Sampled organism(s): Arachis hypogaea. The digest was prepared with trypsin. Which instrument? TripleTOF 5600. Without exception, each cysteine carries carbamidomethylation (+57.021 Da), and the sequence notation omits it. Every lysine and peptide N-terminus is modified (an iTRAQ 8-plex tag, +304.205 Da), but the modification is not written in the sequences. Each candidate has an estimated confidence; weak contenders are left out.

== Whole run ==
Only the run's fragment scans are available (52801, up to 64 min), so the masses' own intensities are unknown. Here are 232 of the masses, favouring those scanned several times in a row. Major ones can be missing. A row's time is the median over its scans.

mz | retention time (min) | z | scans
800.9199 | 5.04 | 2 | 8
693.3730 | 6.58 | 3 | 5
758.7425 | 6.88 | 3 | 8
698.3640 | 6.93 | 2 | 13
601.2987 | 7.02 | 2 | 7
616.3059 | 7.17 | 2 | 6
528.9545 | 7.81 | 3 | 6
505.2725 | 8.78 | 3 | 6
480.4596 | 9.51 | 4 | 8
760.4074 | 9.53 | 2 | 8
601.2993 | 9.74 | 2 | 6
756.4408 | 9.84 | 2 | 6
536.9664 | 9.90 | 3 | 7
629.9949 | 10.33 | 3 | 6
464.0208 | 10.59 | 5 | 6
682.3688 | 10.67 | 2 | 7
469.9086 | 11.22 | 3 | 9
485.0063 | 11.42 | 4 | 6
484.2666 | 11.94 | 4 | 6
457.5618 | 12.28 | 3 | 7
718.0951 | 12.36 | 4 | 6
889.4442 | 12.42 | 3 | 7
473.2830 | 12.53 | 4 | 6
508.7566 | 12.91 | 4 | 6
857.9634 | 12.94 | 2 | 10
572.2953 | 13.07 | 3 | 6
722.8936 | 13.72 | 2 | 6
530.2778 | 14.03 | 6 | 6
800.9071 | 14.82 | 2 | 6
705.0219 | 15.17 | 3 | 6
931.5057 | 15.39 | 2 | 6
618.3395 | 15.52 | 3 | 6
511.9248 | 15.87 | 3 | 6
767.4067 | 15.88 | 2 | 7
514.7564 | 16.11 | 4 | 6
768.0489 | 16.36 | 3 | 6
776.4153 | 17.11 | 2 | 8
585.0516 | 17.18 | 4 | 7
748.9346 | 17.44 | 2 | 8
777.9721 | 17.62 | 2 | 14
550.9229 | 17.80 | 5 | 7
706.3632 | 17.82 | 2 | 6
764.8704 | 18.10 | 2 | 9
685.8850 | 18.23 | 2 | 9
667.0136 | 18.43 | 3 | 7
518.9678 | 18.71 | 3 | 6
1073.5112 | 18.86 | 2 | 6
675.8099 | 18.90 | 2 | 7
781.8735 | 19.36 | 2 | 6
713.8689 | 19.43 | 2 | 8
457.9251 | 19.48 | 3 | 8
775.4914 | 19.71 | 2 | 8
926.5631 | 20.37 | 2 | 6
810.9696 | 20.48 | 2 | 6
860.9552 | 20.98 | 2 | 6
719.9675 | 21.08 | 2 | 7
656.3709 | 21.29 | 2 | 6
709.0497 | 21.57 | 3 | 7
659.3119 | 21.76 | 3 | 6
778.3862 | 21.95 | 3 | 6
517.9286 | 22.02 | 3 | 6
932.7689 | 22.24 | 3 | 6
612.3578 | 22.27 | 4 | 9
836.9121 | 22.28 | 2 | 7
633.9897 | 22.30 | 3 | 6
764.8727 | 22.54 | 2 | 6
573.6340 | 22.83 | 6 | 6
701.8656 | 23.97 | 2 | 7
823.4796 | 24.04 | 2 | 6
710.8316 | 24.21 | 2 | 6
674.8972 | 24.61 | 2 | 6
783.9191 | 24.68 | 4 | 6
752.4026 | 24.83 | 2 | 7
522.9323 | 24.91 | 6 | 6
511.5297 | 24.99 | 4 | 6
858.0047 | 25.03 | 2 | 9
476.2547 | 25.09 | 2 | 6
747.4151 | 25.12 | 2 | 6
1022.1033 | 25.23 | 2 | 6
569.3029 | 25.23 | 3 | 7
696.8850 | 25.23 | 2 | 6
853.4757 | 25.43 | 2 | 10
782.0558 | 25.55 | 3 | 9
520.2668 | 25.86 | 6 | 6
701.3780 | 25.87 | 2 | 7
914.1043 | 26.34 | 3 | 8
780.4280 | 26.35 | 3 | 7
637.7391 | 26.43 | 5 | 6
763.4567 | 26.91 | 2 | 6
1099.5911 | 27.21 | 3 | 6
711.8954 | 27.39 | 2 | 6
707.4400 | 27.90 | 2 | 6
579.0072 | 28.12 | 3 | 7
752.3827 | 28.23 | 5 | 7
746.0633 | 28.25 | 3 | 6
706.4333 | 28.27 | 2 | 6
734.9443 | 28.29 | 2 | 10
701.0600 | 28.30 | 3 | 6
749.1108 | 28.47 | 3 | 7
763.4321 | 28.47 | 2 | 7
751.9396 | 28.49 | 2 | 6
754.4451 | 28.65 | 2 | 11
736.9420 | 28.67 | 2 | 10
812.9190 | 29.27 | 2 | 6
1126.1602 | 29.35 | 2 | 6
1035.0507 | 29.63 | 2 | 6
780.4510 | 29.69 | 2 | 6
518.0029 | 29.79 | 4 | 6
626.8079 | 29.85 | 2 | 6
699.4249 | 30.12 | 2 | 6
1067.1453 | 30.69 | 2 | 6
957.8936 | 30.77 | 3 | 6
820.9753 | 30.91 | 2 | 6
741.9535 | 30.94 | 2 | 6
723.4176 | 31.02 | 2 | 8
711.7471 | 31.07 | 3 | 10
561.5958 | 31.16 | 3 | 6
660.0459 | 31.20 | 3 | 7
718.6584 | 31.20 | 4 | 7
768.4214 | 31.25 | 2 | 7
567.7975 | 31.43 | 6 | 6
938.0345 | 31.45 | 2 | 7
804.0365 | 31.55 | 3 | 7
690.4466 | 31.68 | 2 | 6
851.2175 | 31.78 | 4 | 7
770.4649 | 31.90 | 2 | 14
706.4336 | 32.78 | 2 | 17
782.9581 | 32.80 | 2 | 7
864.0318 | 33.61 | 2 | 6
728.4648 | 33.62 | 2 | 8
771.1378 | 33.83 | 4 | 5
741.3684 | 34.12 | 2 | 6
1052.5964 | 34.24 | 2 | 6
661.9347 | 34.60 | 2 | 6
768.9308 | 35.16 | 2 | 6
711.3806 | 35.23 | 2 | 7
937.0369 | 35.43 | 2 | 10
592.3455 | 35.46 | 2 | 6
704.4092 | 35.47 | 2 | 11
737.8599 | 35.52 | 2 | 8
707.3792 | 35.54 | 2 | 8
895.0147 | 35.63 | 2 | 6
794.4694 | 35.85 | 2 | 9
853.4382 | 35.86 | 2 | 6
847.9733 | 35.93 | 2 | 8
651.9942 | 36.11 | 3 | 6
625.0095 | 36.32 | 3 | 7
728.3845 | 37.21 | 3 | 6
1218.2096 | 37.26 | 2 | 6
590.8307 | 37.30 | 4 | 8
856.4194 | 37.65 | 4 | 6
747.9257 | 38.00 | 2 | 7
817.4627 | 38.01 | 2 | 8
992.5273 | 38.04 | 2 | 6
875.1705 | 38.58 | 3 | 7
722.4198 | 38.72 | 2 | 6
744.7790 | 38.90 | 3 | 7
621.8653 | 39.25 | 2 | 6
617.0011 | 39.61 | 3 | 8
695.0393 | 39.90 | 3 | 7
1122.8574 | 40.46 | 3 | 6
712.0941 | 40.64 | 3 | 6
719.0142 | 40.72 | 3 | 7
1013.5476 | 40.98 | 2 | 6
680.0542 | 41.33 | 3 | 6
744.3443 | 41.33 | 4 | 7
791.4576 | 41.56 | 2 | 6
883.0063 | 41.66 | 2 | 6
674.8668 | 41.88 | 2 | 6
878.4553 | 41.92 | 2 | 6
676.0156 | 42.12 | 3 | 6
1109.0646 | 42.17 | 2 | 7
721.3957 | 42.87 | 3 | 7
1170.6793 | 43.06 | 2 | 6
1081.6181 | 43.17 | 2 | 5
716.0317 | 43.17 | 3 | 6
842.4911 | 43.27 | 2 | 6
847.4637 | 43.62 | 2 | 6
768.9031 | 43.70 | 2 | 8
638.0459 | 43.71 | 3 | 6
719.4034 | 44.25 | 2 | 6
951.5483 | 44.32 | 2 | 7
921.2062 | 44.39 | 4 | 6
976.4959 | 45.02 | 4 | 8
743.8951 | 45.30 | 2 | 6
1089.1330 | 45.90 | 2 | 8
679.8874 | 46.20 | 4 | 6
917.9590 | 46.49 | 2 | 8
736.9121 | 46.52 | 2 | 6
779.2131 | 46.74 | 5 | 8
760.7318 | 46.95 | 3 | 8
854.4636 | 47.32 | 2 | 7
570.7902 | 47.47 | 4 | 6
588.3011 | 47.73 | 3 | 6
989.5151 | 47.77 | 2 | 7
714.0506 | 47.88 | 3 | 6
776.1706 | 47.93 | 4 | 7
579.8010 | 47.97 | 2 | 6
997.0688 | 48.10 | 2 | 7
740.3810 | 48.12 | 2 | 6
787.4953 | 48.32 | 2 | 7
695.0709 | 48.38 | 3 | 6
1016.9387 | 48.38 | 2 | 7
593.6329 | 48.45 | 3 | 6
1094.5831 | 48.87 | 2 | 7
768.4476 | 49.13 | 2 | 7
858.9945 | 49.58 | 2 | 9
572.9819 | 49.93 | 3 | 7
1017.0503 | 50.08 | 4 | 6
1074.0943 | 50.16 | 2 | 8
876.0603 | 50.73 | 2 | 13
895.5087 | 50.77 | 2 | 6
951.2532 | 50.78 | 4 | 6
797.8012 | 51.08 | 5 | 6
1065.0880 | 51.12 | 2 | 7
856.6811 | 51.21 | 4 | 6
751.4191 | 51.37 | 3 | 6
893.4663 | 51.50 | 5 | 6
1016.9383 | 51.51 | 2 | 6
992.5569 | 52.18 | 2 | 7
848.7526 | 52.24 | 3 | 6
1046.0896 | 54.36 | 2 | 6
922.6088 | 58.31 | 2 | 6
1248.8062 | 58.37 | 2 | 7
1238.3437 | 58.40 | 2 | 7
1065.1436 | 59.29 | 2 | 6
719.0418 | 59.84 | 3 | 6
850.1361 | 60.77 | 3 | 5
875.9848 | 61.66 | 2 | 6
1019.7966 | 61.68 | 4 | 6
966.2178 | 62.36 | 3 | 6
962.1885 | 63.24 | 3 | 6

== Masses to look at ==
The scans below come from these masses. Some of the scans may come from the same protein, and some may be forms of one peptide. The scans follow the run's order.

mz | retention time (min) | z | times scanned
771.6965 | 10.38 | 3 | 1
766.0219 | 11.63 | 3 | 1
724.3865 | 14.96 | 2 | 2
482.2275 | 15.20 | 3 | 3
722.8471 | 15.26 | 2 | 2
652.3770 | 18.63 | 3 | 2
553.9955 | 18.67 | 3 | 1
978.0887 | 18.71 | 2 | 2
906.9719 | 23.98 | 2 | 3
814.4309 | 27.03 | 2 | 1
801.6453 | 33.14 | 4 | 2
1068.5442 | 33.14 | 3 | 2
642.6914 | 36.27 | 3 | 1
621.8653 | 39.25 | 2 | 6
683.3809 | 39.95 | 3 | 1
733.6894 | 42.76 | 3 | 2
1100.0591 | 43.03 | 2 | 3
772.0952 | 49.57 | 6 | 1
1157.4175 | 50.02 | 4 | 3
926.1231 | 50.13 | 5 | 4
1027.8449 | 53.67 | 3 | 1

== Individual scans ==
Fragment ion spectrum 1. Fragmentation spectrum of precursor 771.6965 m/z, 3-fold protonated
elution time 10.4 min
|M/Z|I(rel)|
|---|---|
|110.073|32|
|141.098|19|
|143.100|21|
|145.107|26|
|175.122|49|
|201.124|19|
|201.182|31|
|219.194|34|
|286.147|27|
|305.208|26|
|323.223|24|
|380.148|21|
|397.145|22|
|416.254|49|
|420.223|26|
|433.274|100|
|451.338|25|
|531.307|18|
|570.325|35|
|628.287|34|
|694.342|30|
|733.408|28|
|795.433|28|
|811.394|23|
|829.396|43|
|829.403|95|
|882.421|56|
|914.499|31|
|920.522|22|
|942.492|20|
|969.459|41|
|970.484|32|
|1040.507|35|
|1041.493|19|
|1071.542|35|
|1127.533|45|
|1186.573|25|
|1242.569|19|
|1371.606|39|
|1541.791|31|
First choice: QHSGDIEDSASSTYDLQR
Posterior probability: 99%
Peak identities:
110.07: H immonium
175.12: y1
286.15: y2-17
380.15: TYD internal
397.15: HSGD internal
416.25: y3
433.27: b1
570.33: b2
628.29: b9-18^2
694.34: y5
811.39: b5-18
829.40: b5
882.42: y7
914.50: a6
942.49: b6
969.46: y8
1040.51: y9
1071.54: b7
1127.53: y10
1186.57: b8
1242.57: y11
1371.61: y12

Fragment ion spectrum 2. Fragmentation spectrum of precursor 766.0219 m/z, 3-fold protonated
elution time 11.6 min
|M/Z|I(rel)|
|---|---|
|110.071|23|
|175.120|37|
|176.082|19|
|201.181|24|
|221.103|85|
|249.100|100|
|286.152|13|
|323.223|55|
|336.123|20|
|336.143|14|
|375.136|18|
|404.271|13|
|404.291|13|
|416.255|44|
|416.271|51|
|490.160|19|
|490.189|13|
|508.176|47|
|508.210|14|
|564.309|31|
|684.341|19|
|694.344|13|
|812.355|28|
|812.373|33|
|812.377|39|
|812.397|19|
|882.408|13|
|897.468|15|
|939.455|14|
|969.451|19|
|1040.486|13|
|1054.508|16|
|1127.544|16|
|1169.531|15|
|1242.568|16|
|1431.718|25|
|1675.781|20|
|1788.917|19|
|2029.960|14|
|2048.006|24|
First choice: Q[-17.0265]HSGDIEDSASSTYDLQR
Posterior probability: 35%
Peak identities:
110.07: H immonium
175.12: y1
286.15: y2-17
416.26: y3
694.34: y5
812.38: b5
882.41: y7
969.45: y8
1040.49: y9
1054.51: b7
1127.54: y10
1169.53: b8
1242.57: y11

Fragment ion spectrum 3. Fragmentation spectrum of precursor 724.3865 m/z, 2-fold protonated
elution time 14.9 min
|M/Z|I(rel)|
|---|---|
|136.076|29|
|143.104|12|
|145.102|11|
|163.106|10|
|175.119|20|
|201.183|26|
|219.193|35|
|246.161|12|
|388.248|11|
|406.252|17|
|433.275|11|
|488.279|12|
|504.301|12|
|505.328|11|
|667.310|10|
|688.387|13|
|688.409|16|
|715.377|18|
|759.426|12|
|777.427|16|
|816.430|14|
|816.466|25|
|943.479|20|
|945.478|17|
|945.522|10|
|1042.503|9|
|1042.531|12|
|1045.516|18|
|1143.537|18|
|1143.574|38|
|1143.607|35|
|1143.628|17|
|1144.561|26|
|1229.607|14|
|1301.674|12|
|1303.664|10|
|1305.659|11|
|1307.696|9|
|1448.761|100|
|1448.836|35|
First choice: TVYIQYSNR
Posterior probability: 90%
Other possibilities: TVYLQYSNR, probability 10%
Peak identities (best match):
136.08: Y immonium
175.12: y1
406.25: b1
505.33: b2
667.31: y5
715.38: precursor-18^2
943.48: y7
1042.53: y8

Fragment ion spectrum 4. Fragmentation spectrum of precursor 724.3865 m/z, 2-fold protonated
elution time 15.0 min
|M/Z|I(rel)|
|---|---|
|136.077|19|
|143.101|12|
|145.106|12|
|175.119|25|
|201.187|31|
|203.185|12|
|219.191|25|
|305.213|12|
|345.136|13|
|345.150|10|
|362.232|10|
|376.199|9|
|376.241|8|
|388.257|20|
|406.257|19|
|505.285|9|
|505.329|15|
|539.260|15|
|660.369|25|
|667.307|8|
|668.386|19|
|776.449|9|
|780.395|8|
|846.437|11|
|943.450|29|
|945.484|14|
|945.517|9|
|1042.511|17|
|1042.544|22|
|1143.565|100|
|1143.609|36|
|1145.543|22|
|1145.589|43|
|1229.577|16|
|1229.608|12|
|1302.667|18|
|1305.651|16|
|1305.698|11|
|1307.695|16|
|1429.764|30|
The same precursor as scan 3 and at about the same time. Recurring here: scan 3's b1, b2, y1, y5 and y8.
First choice: TVYIQYSNR
Posterior probability: 90%
Other possibilities: TVYLQYSNR, probability 10%
Peak identities (best match):
136.08: Y immonium
175.12: y1
305.21: whole tag
376.20: y3
406.26: b1
505.33: b2
539.26: y4
667.31: y5
668.39: b3
780.40: y6
943.45: y7
1042.54: y8

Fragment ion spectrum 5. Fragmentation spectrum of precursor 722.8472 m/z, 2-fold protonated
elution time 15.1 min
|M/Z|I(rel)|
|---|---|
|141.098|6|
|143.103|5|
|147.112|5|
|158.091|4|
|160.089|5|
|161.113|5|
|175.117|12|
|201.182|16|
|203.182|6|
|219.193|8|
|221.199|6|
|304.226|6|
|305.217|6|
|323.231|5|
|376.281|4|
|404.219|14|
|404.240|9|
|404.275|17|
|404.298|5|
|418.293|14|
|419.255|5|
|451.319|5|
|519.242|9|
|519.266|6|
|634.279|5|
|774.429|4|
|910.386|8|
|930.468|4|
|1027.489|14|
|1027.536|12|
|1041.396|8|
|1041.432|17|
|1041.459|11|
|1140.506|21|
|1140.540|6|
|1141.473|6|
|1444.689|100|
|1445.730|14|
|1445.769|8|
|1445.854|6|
First choice: VMFEDDGTAR
Posterior probability: 99%
Peak identities:
158.09: y1-17
175.12: y1
376.28: a1
404.22: y4
404.28: b1
519.24: y5
634.28: y6
910.39: y8
1041.43: y9
1041.46: b6
1444.69: precursor

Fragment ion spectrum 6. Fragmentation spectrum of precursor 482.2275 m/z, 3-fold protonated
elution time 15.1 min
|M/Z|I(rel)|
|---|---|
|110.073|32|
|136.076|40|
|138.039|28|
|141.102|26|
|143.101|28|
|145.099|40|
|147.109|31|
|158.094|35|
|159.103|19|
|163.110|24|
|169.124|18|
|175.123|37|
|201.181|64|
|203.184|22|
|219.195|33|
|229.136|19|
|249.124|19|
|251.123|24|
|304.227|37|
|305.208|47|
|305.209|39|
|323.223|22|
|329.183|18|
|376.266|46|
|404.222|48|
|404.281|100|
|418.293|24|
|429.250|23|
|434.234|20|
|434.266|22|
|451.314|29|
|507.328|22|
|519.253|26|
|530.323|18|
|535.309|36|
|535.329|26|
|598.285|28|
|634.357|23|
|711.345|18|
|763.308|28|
The same neutral mass as scan 5, at another charge and at about the same time. Recurring here: scan 5's b1, y4 and y5.
First choice: VMFEDDGTAR
Posterior probability: 99%
Peak identities:
158.09: y1-17
251.12: y5-18^2
404.22: y4
404.28: b1
507.33: a2
519.25: y5
535.33: b2
763.31: y7

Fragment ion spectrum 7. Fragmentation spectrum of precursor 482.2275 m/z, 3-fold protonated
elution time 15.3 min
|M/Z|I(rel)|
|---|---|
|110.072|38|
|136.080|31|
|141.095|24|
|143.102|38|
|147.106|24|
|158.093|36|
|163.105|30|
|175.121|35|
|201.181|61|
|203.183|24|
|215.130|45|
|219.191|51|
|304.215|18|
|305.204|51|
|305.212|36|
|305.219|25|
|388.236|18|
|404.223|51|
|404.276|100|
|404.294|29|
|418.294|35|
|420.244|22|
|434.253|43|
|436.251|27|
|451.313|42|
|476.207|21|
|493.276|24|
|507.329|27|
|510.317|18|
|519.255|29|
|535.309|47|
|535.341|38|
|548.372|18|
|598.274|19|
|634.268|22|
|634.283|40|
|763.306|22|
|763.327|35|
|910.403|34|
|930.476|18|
Same precursor as scan 6 and at about the same time. Recurring here: that scan's b1, y4 and y5.
First choice: VMFEDDGTAR
Posterior probability: 99%
Peak identities:
158.09: y1-17
175.12: y1
305.21: whole tag
404.22: y4
404.28: b1
507.33: a2
519.26: y5
634.28: y6
763.33: y7
910.40: y8

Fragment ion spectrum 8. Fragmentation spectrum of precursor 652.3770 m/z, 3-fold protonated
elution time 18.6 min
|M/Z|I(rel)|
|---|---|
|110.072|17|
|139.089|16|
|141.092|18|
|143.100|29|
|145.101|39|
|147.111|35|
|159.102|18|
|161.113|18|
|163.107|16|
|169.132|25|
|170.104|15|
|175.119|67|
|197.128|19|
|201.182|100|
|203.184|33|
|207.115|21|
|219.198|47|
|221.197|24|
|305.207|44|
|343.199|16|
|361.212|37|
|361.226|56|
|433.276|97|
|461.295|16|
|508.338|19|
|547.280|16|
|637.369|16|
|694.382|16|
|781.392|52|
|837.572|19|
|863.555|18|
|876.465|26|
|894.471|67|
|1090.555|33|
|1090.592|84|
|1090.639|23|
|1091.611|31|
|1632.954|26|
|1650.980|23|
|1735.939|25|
First choice: QKPVISFADSVR
Posterior probability: 99%
Peak identities:
175.12: y1
361.23: y3
433.28: b1
547.28: y5
781.39: y7
837.57: a2
876.47: y8-18
894.47: y8
1090.59: y10

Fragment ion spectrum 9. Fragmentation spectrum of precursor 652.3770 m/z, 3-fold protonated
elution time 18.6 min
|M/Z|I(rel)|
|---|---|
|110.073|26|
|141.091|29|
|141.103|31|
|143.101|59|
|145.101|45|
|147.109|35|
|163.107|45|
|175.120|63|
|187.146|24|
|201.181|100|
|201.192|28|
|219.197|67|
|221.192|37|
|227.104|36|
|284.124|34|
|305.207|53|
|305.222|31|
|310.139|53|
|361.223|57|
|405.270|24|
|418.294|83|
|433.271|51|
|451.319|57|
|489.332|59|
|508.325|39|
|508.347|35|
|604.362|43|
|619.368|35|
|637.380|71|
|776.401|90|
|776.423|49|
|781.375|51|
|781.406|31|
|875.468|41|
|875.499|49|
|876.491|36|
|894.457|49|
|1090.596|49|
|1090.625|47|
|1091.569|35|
Same precursor as scan 8 and at about the same time. The peaks in common include that scan's b1, y1, y3, y7, y8 and y10.
First choice: QKPVISFADSVR
Posterior probability: 99%
Peak identities:
175.12: y1
361.22: y3
405.27: a1
433.27: b1
781.38: y7
894.46: y8
1090.60: y10

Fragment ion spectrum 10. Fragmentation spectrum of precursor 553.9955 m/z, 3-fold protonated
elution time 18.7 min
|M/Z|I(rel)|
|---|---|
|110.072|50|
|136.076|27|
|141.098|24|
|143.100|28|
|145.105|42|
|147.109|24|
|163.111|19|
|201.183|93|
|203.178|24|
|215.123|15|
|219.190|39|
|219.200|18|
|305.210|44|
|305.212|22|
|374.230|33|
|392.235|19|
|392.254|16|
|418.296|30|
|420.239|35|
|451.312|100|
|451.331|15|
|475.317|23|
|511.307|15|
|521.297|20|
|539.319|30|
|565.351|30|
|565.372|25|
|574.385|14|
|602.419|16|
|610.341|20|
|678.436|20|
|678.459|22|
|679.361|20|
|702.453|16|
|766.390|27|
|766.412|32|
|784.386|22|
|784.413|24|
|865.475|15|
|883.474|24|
First choice: SFASSVVINK
Posterior probability: 99%
Peak identities:
305.21: whole tag
392.24: b1
451.31: y1
511.31: a2
521.30: b2-18
539.32: b2
565.35: y2
610.34: b3
678.44: y3
679.36: b4-18
766.41: b5-18
784.41: b5
865.48: b6-18
883.47: b6

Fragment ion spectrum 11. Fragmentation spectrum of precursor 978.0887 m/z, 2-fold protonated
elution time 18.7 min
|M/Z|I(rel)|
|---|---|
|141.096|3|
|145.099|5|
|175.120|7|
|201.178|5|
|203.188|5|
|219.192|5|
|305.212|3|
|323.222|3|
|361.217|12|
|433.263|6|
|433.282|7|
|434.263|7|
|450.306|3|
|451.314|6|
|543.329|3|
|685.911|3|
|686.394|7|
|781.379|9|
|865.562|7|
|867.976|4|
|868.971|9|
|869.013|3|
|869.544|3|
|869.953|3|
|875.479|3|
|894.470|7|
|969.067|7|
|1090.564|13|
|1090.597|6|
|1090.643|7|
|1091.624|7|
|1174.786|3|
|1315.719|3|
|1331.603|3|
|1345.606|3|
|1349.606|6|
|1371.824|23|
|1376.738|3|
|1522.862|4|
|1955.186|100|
The same neutral mass as scan 8, at another charge and at about the same time. The peaks in common include scan 8's y1, y3, y7, y8 and y10.
First choice: QKPVISFADSVR
Posterior probability: 99%
Peak identities:
175.12: y1
305.21: whole tag
361.22: y3
433.26: b1
781.38: y7
865.56: b2
894.47: y8
969.07: precursor-18^2
1090.60: y10
1174.79: b5
1522.86: y11

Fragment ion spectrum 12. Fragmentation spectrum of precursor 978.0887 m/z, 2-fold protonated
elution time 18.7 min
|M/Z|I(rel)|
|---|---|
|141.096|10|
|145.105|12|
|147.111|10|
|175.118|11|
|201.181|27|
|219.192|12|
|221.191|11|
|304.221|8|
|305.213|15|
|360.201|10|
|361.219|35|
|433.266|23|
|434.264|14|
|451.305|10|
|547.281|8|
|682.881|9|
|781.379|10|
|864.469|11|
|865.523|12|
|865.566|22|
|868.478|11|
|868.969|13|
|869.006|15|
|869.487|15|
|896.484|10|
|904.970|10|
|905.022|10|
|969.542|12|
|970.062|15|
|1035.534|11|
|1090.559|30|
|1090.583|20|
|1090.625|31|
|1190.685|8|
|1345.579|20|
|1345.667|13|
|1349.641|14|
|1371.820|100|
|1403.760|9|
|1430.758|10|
Same precursor as scan 11 and at about the same time. Recurring here: that scan's b1, b2, y1, y3, y7 and y10.
First choice: QKPVISFADSVR
Posterior probability: 99%
Peak identities:
175.12: y1
305.21: whole tag
361.22: y3
433.27: b1
547.28: y5
781.38: y7
865.57: b2
1090.58: y10

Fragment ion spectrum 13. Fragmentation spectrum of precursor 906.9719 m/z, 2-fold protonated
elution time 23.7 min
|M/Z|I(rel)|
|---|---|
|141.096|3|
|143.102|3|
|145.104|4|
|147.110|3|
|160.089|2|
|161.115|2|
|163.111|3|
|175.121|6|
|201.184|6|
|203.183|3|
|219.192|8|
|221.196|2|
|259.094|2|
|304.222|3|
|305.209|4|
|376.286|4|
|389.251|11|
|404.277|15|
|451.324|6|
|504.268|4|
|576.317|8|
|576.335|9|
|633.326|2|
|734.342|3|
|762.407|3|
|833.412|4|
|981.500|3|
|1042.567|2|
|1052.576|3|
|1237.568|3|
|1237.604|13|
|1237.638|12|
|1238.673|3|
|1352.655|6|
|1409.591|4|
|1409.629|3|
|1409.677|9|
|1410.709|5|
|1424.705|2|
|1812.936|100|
First choice: VGN[+0.9840]GEAFVTEDTLR
Posterior probability: 99%
Peak identities:
175.12: y1
376.29: a1
389.25: y3
404.28: b1
504.27: y4
576.34: b3
633.33: y5
762.41: b5
1237.60: y11
1352.66: y12
1409.68: y13
1424.71: b11
1812.94: precursor

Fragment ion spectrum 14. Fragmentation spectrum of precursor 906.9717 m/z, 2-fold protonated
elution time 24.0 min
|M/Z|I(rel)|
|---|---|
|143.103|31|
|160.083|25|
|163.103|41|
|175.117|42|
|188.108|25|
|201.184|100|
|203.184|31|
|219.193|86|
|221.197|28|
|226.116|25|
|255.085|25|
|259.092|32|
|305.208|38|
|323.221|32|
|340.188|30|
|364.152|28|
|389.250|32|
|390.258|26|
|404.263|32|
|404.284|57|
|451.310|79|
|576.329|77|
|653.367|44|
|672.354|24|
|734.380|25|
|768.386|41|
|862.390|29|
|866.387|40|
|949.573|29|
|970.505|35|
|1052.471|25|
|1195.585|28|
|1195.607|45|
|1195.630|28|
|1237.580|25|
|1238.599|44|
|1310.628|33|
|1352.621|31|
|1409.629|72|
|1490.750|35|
Same precursor as scan 13 and at about the same time. The peaks in common include that scan's b1, b3, y1 and y3.
First choice: VGN[+0.9840]GEAFVTEDTLR
Posterior probability: 60%
Peak identities:
175.12: y1
389.25: y3
404.28: b1
576.33: b3
734.38: y6
1352.62: y12
1409.63: y13

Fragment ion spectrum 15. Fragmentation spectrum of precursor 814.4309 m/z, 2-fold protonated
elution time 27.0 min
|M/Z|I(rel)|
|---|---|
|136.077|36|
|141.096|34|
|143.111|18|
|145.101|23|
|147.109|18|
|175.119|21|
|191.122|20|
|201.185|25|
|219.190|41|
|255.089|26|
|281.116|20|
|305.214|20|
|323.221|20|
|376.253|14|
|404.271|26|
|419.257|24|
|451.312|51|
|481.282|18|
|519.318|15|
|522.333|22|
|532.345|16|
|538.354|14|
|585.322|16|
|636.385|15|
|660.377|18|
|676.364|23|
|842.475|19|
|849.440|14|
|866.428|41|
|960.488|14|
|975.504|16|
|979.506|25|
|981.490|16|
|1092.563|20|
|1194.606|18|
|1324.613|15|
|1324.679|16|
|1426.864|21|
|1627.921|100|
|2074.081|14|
First choice: ELSYVFPNAQR
Posterior probability: 35%
Other possibilities: NQLTSATETTTR picked at isotope +1, probability 20%
Peak identities (best match):
136.08: Y immonium
175.12: y1
305.21: whole tag
585.32: y5
1194.61: y10

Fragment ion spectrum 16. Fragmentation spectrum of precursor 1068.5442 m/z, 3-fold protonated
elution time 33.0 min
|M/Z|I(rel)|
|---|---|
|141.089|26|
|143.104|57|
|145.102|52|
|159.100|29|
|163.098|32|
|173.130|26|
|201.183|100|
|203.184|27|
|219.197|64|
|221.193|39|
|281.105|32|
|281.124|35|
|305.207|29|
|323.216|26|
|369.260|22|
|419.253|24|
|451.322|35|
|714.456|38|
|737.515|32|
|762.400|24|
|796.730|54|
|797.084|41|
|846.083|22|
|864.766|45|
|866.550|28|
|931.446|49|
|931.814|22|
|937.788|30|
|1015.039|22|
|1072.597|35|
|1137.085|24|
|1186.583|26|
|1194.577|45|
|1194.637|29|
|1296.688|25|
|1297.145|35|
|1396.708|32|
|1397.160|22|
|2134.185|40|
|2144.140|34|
First choice: KEEKVEEEDDEDFGMSLFD
Posterior probability: 90%
Peak identities:
369.26: b1^2
714.46: b4^2
737.52: b1
866.55: b2
1072.60: b10^2
1137.09: b11^2
1396.71: b16-18^2
1397.16: b16-17^2
2144.14: b10

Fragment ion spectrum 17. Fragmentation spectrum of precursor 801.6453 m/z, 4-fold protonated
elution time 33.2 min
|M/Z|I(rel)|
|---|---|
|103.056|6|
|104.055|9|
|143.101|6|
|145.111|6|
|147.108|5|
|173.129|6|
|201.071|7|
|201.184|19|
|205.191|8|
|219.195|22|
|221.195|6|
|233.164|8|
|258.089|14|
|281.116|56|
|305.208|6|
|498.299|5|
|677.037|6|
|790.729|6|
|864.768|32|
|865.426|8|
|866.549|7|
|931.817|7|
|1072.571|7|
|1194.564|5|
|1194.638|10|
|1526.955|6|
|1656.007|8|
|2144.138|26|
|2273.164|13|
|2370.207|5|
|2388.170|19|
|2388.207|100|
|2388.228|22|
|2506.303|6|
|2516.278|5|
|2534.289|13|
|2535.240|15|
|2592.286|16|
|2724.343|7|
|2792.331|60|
First choice: KEEKVEEEDDEDFGMSLFD
Posterior probability: 99%
Peak identities:
104.06: M immonium
281.12: y2
305.21: whole tag
498.30: b3^2
677.04: b9^3
864.77: b14^3
866.55: b2
1072.57: b10^2
1526.96: b5
1656.01: b6
2144.14: b10
2273.16: b11
2370.21: b12-18
2388.23: b12
2535.24: b13
2592.29: b14
2792.33: b16-18

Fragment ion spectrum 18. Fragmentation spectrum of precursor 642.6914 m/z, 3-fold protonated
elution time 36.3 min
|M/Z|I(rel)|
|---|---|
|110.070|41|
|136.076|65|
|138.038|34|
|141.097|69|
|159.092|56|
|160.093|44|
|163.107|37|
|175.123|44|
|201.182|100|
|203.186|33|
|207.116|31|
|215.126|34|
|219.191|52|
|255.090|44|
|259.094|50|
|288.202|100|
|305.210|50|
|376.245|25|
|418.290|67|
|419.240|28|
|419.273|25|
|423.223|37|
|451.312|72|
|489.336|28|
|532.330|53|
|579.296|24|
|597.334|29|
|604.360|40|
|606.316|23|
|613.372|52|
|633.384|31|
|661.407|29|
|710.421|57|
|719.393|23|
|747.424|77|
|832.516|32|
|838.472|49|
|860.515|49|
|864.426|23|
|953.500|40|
First choice: LNTNLIDGAPPLDIR
Posterior probability: 99%
Peak identities:
288.20: y2
305.21: whole tag
418.29: b1
423.22: PPLD internal
532.33: b2
613.37: y5
633.38: b3
710.42: y6
747.42: b4
832.52: a5
838.47: y8
860.52: b5
953.50: y9

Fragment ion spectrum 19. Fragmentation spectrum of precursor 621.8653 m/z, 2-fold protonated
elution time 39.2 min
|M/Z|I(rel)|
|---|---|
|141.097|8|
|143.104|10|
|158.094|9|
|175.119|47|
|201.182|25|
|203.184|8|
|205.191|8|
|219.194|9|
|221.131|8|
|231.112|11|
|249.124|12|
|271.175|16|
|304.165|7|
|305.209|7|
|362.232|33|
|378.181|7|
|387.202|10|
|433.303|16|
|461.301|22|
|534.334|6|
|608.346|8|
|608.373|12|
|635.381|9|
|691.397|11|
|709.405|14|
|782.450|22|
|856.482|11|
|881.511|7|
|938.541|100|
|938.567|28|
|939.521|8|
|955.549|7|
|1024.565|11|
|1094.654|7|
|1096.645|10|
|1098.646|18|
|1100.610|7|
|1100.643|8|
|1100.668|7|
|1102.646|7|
First choice: GVFTFVLR
Posterior probability: 99%
Peak identities:
158.09: y1-17
175.12: y1
271.18: y2-17
305.21: whole tag
362.23: b1
433.30: a2
461.30: b2
534.33: y4
608.37: b3
635.38: y5
691.40: b4-18
709.41: b4
782.45: y6
856.48: b5
881.51: y7
955.55: b6

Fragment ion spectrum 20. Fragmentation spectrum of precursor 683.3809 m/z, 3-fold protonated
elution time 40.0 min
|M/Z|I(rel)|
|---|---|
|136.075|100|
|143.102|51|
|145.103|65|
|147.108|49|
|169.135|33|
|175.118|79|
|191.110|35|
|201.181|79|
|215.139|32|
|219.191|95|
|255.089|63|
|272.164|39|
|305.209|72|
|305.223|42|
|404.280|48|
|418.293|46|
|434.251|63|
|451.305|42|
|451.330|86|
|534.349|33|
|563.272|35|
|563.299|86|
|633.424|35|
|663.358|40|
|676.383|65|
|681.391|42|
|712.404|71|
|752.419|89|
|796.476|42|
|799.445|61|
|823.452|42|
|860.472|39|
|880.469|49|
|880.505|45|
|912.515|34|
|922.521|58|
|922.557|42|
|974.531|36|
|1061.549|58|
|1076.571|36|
First choice: FGATAIGITLSPIQAQR
Posterior probability: 90%
Peak identities:
175.12: y1
305.21: whole tag
712.40: y6
752.42: b5
799.45: y7
912.52: y8
922.52: b7

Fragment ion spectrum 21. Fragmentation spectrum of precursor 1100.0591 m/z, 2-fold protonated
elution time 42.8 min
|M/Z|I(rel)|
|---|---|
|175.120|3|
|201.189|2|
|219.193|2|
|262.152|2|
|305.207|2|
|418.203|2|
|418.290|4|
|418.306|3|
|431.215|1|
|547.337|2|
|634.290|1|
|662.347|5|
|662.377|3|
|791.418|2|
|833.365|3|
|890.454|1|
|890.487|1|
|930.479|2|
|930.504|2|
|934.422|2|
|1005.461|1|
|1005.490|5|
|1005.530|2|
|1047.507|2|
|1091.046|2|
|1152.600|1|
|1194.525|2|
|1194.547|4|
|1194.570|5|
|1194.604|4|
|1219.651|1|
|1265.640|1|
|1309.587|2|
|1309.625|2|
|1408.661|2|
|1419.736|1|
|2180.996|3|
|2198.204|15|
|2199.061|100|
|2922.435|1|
First choice: LEDEVDFLTAQSEQDR
Posterior probability: 99%
Peak identities:
175.12: y1
418.20: y3
418.29: b1
547.34: b2
634.29: y5
662.38: b3
791.42: b4
833.37: y7
890.49: b5
934.42: y8
1005.49: b6
1047.51: y9
1091.05: precursor-18^2
1194.57: y10
1265.64: b8
1309.59: y11
1408.66: y12
1419.74: b10-18
2199.06: precursor

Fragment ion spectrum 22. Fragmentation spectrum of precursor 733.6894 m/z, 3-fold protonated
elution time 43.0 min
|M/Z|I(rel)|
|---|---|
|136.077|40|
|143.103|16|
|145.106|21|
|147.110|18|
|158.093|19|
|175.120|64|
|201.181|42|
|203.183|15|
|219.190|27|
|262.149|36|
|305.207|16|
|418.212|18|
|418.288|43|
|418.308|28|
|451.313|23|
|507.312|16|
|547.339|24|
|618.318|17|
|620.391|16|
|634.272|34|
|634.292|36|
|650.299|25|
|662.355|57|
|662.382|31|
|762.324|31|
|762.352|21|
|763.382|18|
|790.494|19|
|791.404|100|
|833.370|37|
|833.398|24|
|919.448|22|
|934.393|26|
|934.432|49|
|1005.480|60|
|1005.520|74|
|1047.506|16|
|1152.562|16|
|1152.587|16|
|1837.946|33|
Same neutral mass as scan 21, in a different charge state and at about the same time. The peaks in common include that scan's b2, b4, y1, y3, y7, y8 and y9.
First choice: LEDEVDFLTAQSEQDR
Posterior probability: 99%
Peak identities:
158.09: y1-17
175.12: y1
418.21: y3
547.34: b2
634.27: y5
662.36: b3
762.32: y6
791.40: b4
833.37: y7
934.43: y8
1005.52: b6
1047.51: y9
1152.56: b7

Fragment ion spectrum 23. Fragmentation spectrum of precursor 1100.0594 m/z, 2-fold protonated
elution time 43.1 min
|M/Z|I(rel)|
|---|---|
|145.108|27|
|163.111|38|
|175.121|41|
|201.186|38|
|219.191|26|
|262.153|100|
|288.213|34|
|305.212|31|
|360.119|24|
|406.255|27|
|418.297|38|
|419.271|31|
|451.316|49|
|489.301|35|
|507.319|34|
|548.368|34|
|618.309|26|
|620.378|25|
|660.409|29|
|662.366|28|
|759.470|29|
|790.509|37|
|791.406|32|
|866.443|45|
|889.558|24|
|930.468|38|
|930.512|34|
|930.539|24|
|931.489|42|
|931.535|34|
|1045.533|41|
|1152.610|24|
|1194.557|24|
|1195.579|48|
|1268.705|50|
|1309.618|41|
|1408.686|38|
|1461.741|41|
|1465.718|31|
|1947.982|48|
The same precursor as scan 21 and at about the same time. Recurring here: that scan's b1, b3, b4, y1, y10 and y12.
First choice: LEDEVDFLTAQSEQDR
Posterior probability: 90%
Peak identities:
175.12: y1
305.21: whole tag
418.30: b1
662.37: b3
791.41: b4
1194.56: y10
1309.62: y11
1408.69: y12

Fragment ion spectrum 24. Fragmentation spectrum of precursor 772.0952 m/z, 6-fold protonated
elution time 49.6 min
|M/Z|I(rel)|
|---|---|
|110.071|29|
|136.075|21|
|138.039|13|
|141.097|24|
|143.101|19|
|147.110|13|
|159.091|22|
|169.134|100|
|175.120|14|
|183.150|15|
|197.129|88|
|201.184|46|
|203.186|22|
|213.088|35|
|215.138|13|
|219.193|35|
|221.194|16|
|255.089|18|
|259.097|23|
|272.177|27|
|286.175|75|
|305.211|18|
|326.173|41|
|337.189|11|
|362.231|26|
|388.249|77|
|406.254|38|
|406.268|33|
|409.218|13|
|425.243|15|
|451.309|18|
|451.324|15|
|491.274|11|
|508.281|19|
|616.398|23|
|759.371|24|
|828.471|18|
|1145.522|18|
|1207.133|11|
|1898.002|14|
First choice: TPLPDIVTIHPPKEEEDYIRPPAAVLSSEIEVPVPVA picked at isotope +1
Posterior probability: 60%
Peak identities:
110.07: H immonium
136.08: Y immonium
286.18: y3
305.21: whole tag
406.25: b1
616.40: b3
828.47: b5

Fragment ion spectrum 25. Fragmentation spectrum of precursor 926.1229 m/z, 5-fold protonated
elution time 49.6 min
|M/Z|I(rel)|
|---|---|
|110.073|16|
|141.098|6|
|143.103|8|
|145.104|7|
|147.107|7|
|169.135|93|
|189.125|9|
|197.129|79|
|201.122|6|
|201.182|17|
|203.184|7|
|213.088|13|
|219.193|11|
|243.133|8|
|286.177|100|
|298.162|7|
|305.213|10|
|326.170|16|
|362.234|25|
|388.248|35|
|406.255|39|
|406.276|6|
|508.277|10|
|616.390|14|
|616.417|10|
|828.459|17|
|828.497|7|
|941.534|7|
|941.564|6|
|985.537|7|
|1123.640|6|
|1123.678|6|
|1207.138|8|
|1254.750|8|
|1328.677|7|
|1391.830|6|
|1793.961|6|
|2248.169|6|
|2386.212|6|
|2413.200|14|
First choice: TPLPDIVTIHPPKEEEDYIRPPAAVLSSEIEVPVPVA
Posterior probability: 60%
Peak identities:
110.07: H immonium
189.13: y2
286.18: y3
305.21: whole tag
326.17: LPD internal
406.26: b1
616.39: b3
941.56: b6
1123.68: b8-18
1254.75: b9
1391.83: b10
1793.96: y30^2

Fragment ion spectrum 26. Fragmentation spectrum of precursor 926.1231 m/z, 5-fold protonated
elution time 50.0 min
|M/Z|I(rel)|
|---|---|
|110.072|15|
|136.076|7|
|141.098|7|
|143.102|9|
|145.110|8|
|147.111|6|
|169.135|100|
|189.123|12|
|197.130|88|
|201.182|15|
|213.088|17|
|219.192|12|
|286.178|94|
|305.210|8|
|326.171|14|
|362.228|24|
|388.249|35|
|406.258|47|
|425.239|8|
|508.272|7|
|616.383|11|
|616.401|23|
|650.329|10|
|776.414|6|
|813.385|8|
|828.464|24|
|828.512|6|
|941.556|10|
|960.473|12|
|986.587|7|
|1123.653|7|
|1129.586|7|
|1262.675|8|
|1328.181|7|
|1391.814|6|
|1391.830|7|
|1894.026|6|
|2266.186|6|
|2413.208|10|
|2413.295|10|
First choice: TPLPDIVTIHPPKEEEDYIRPPAAVLSSEIEVPVPVA
Posterior probability: 60%
Peak identities:
110.07: H immonium
136.08: Y immonium
189.12: y2
286.18: y3
305.21: whole tag
326.17: LPD internal
406.26: b1
425.24: PDIV internal
616.40: b3
828.46: b5
941.56: b6
1123.65: b8-18
1391.81: b10
1894.03: b29-17^2

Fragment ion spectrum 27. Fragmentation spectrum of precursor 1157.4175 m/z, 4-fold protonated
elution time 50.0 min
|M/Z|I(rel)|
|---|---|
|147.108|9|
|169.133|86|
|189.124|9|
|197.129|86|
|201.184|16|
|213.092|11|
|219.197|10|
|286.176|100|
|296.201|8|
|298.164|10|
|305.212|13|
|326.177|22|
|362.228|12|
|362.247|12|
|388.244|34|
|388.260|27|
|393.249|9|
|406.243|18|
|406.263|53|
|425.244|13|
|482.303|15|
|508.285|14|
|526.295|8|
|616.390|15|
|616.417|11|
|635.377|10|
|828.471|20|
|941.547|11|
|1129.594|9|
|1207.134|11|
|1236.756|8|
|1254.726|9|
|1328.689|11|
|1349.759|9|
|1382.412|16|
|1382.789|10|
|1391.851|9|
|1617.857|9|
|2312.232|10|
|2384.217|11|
First choice: TPLPDIVTIHPPKEEEDYIRPPAAVLSSEIEVPVPVA
Posterior probability: 60%
Peak identities:
189.12: y2
286.18: y3
305.21: whole tag
393.25: VPVP internal
406.26: b1
482.30: y5
616.39: b3
635.38: PLPDIV internal
828.47: b5
941.55: b6
1236.76: b9-18
1382.41: b32^3

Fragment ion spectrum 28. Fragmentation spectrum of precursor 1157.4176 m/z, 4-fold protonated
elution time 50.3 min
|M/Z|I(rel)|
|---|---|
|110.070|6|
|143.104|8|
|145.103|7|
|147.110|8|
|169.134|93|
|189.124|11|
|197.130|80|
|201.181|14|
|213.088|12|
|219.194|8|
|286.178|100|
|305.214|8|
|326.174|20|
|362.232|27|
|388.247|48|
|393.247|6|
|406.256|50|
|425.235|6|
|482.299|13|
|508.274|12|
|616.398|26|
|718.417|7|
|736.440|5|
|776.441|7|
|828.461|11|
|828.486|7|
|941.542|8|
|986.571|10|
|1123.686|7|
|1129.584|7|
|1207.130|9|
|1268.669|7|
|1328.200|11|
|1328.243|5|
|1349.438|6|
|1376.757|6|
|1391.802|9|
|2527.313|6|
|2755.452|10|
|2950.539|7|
First choice: TPLPDIVTIHPPKEEEDYIRPPAAVLSSEIEVPVPVA
Posterior probability: 60%
Peak identities:
110.07: H immonium
189.12: y2
286.18: y3
305.21: whole tag
326.17: LPD internal
406.26: b1
482.30: y5
616.40: b3
828.49: b5
1123.69: b8-18
1268.67: b29^3
1391.80: b10

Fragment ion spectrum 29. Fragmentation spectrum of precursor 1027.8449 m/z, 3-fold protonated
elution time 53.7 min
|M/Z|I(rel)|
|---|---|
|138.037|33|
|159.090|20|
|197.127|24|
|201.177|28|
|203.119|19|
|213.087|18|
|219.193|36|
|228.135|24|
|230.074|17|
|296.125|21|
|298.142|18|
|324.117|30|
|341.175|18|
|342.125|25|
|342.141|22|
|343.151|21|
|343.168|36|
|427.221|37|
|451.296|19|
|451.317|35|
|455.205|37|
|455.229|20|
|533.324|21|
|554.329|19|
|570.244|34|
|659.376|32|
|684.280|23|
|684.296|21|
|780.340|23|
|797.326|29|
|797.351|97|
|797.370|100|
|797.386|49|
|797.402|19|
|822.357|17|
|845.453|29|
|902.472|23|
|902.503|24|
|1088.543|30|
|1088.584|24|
First choice: unidentified

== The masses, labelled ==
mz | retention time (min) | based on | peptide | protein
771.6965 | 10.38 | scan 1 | QHSGDIEDSASSTYDLQR | 60S acidic ribosomal protein P3 (A0A445DN04)
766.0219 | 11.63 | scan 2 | Q[-17.0265]HSGDIEDSASSTYDLQR (only a guess) | 60S acidic ribosomal protein P3 (A0A445DN04), if the peptide is right
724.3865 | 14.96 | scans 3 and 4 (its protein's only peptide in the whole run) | TVYIQYSNR | RRM domain-containing protein (A0A445B374) (rests on one peptide)
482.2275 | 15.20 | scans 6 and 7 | VMFEDDGTAR | Sec16 Sec23-binding domain-containing protein (A0A445E1Z9)
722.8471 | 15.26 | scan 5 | VMFEDDGTAR | Sec16 Sec23-binding domain-containing protein (A0A445E1Z9)
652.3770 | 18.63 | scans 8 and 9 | QKPVISFADSVR | Sec16 Sec23-binding domain-containing protein (A0A445E1Z9)
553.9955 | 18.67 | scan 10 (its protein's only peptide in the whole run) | SFASSVVINK | glycerophosphodiester phosphodiesterase (A0A445DYK5) (rests on one peptide)
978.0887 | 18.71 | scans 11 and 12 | QKPVISFADSVR | Sec16 Sec23-binding domain-containing protein (A0A445E1Z9)
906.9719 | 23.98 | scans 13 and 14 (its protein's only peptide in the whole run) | VGN[+0.9840]GEAFVTEDTLR | Enhancer of mRNA-decapping protein 4 WD40 repeat region domain-containing protein (A0A445ANH3) (rests on one peptide)
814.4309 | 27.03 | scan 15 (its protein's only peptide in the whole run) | ELSYVFPNAQR (only a guess) | Brix domain-containing protein (A0A444Z6K9), if the peptide is right (rests on one peptide)
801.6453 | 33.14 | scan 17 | KEEKVEEEDDEDFGMSLFD | a variant or close relative of 60S acidic ribosomal protein P3 (A0A445DN04)
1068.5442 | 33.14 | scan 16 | KEEKVEEEDDEDFGMSLFD | a variant or close relative of 60S acidic ribosomal protein P3 (A0A445DN04)
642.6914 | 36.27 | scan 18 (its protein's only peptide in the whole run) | LNTNLIDGAPPLDIR | Uncharacterized protein (A0A444WWA2) (rests on one peptide)
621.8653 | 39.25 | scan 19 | GVFTFVLR | 60S acidic ribosomal protein P3 (A0A445DN04)
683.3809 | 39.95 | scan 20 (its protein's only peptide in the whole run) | FGATAIGITLSPIQAQR | Gamma-TMT2 (A0A2I7NA03) (rests on one peptide)
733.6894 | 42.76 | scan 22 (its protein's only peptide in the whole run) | LEDEVDFLTAQSEQDR | Major facilitator superfamily (MFS) profile domain-containing protein (A0A444X1N4) (rests on one peptide)
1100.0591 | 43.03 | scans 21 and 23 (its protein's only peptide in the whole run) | LEDEVDFLTAQSEQDR | Major facilitator superfamily (MFS) profile domain-containing protein (A0A444X1N4) (rests on one peptide)
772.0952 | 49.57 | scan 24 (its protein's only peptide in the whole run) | TPLPDIVTIHPPKEEEDYIRPPAAVLSSEIEVPVPVA picked at isotope +1 (uncertain) | KH type-2 domain-containing protein (A0A445DWK8), if the peptide is right (rests on one peptide)
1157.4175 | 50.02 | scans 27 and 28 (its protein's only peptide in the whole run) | TPLPDIVTIHPPKEEEDYIRPPAAVLSSEIEVPVPVA (uncertain) | KH type-2 domain-containing protein (A0A445DWK8), if the peptide is right (rests on one peptide)
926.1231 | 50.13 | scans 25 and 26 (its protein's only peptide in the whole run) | TPLPDIVTIHPPKEEEDYIRPPAAVLSSEIEVPVPVA (uncertain) | KH type-2 domain-containing protein (A0A445DWK8), if the peptide is right (rests on one peptide)
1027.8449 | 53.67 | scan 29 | not assigned | -

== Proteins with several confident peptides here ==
- Scans 1, 16, 17 and 19: 3 peptides of 60S acidic ribosomal protein P3 (Ahy_A03g010636, A0A445DN04) or of its close relatives. Scan 2 may belong here too.
- Scans 5, 6, 7, 8, 9, 11 and 12: 2 peptides of Sec16 Sec23-binding domain-containing protein (Ahy_A03g016018, A0A445E1Z9). These scans cover residues 205-216 and 448-457 of its 1117 residues.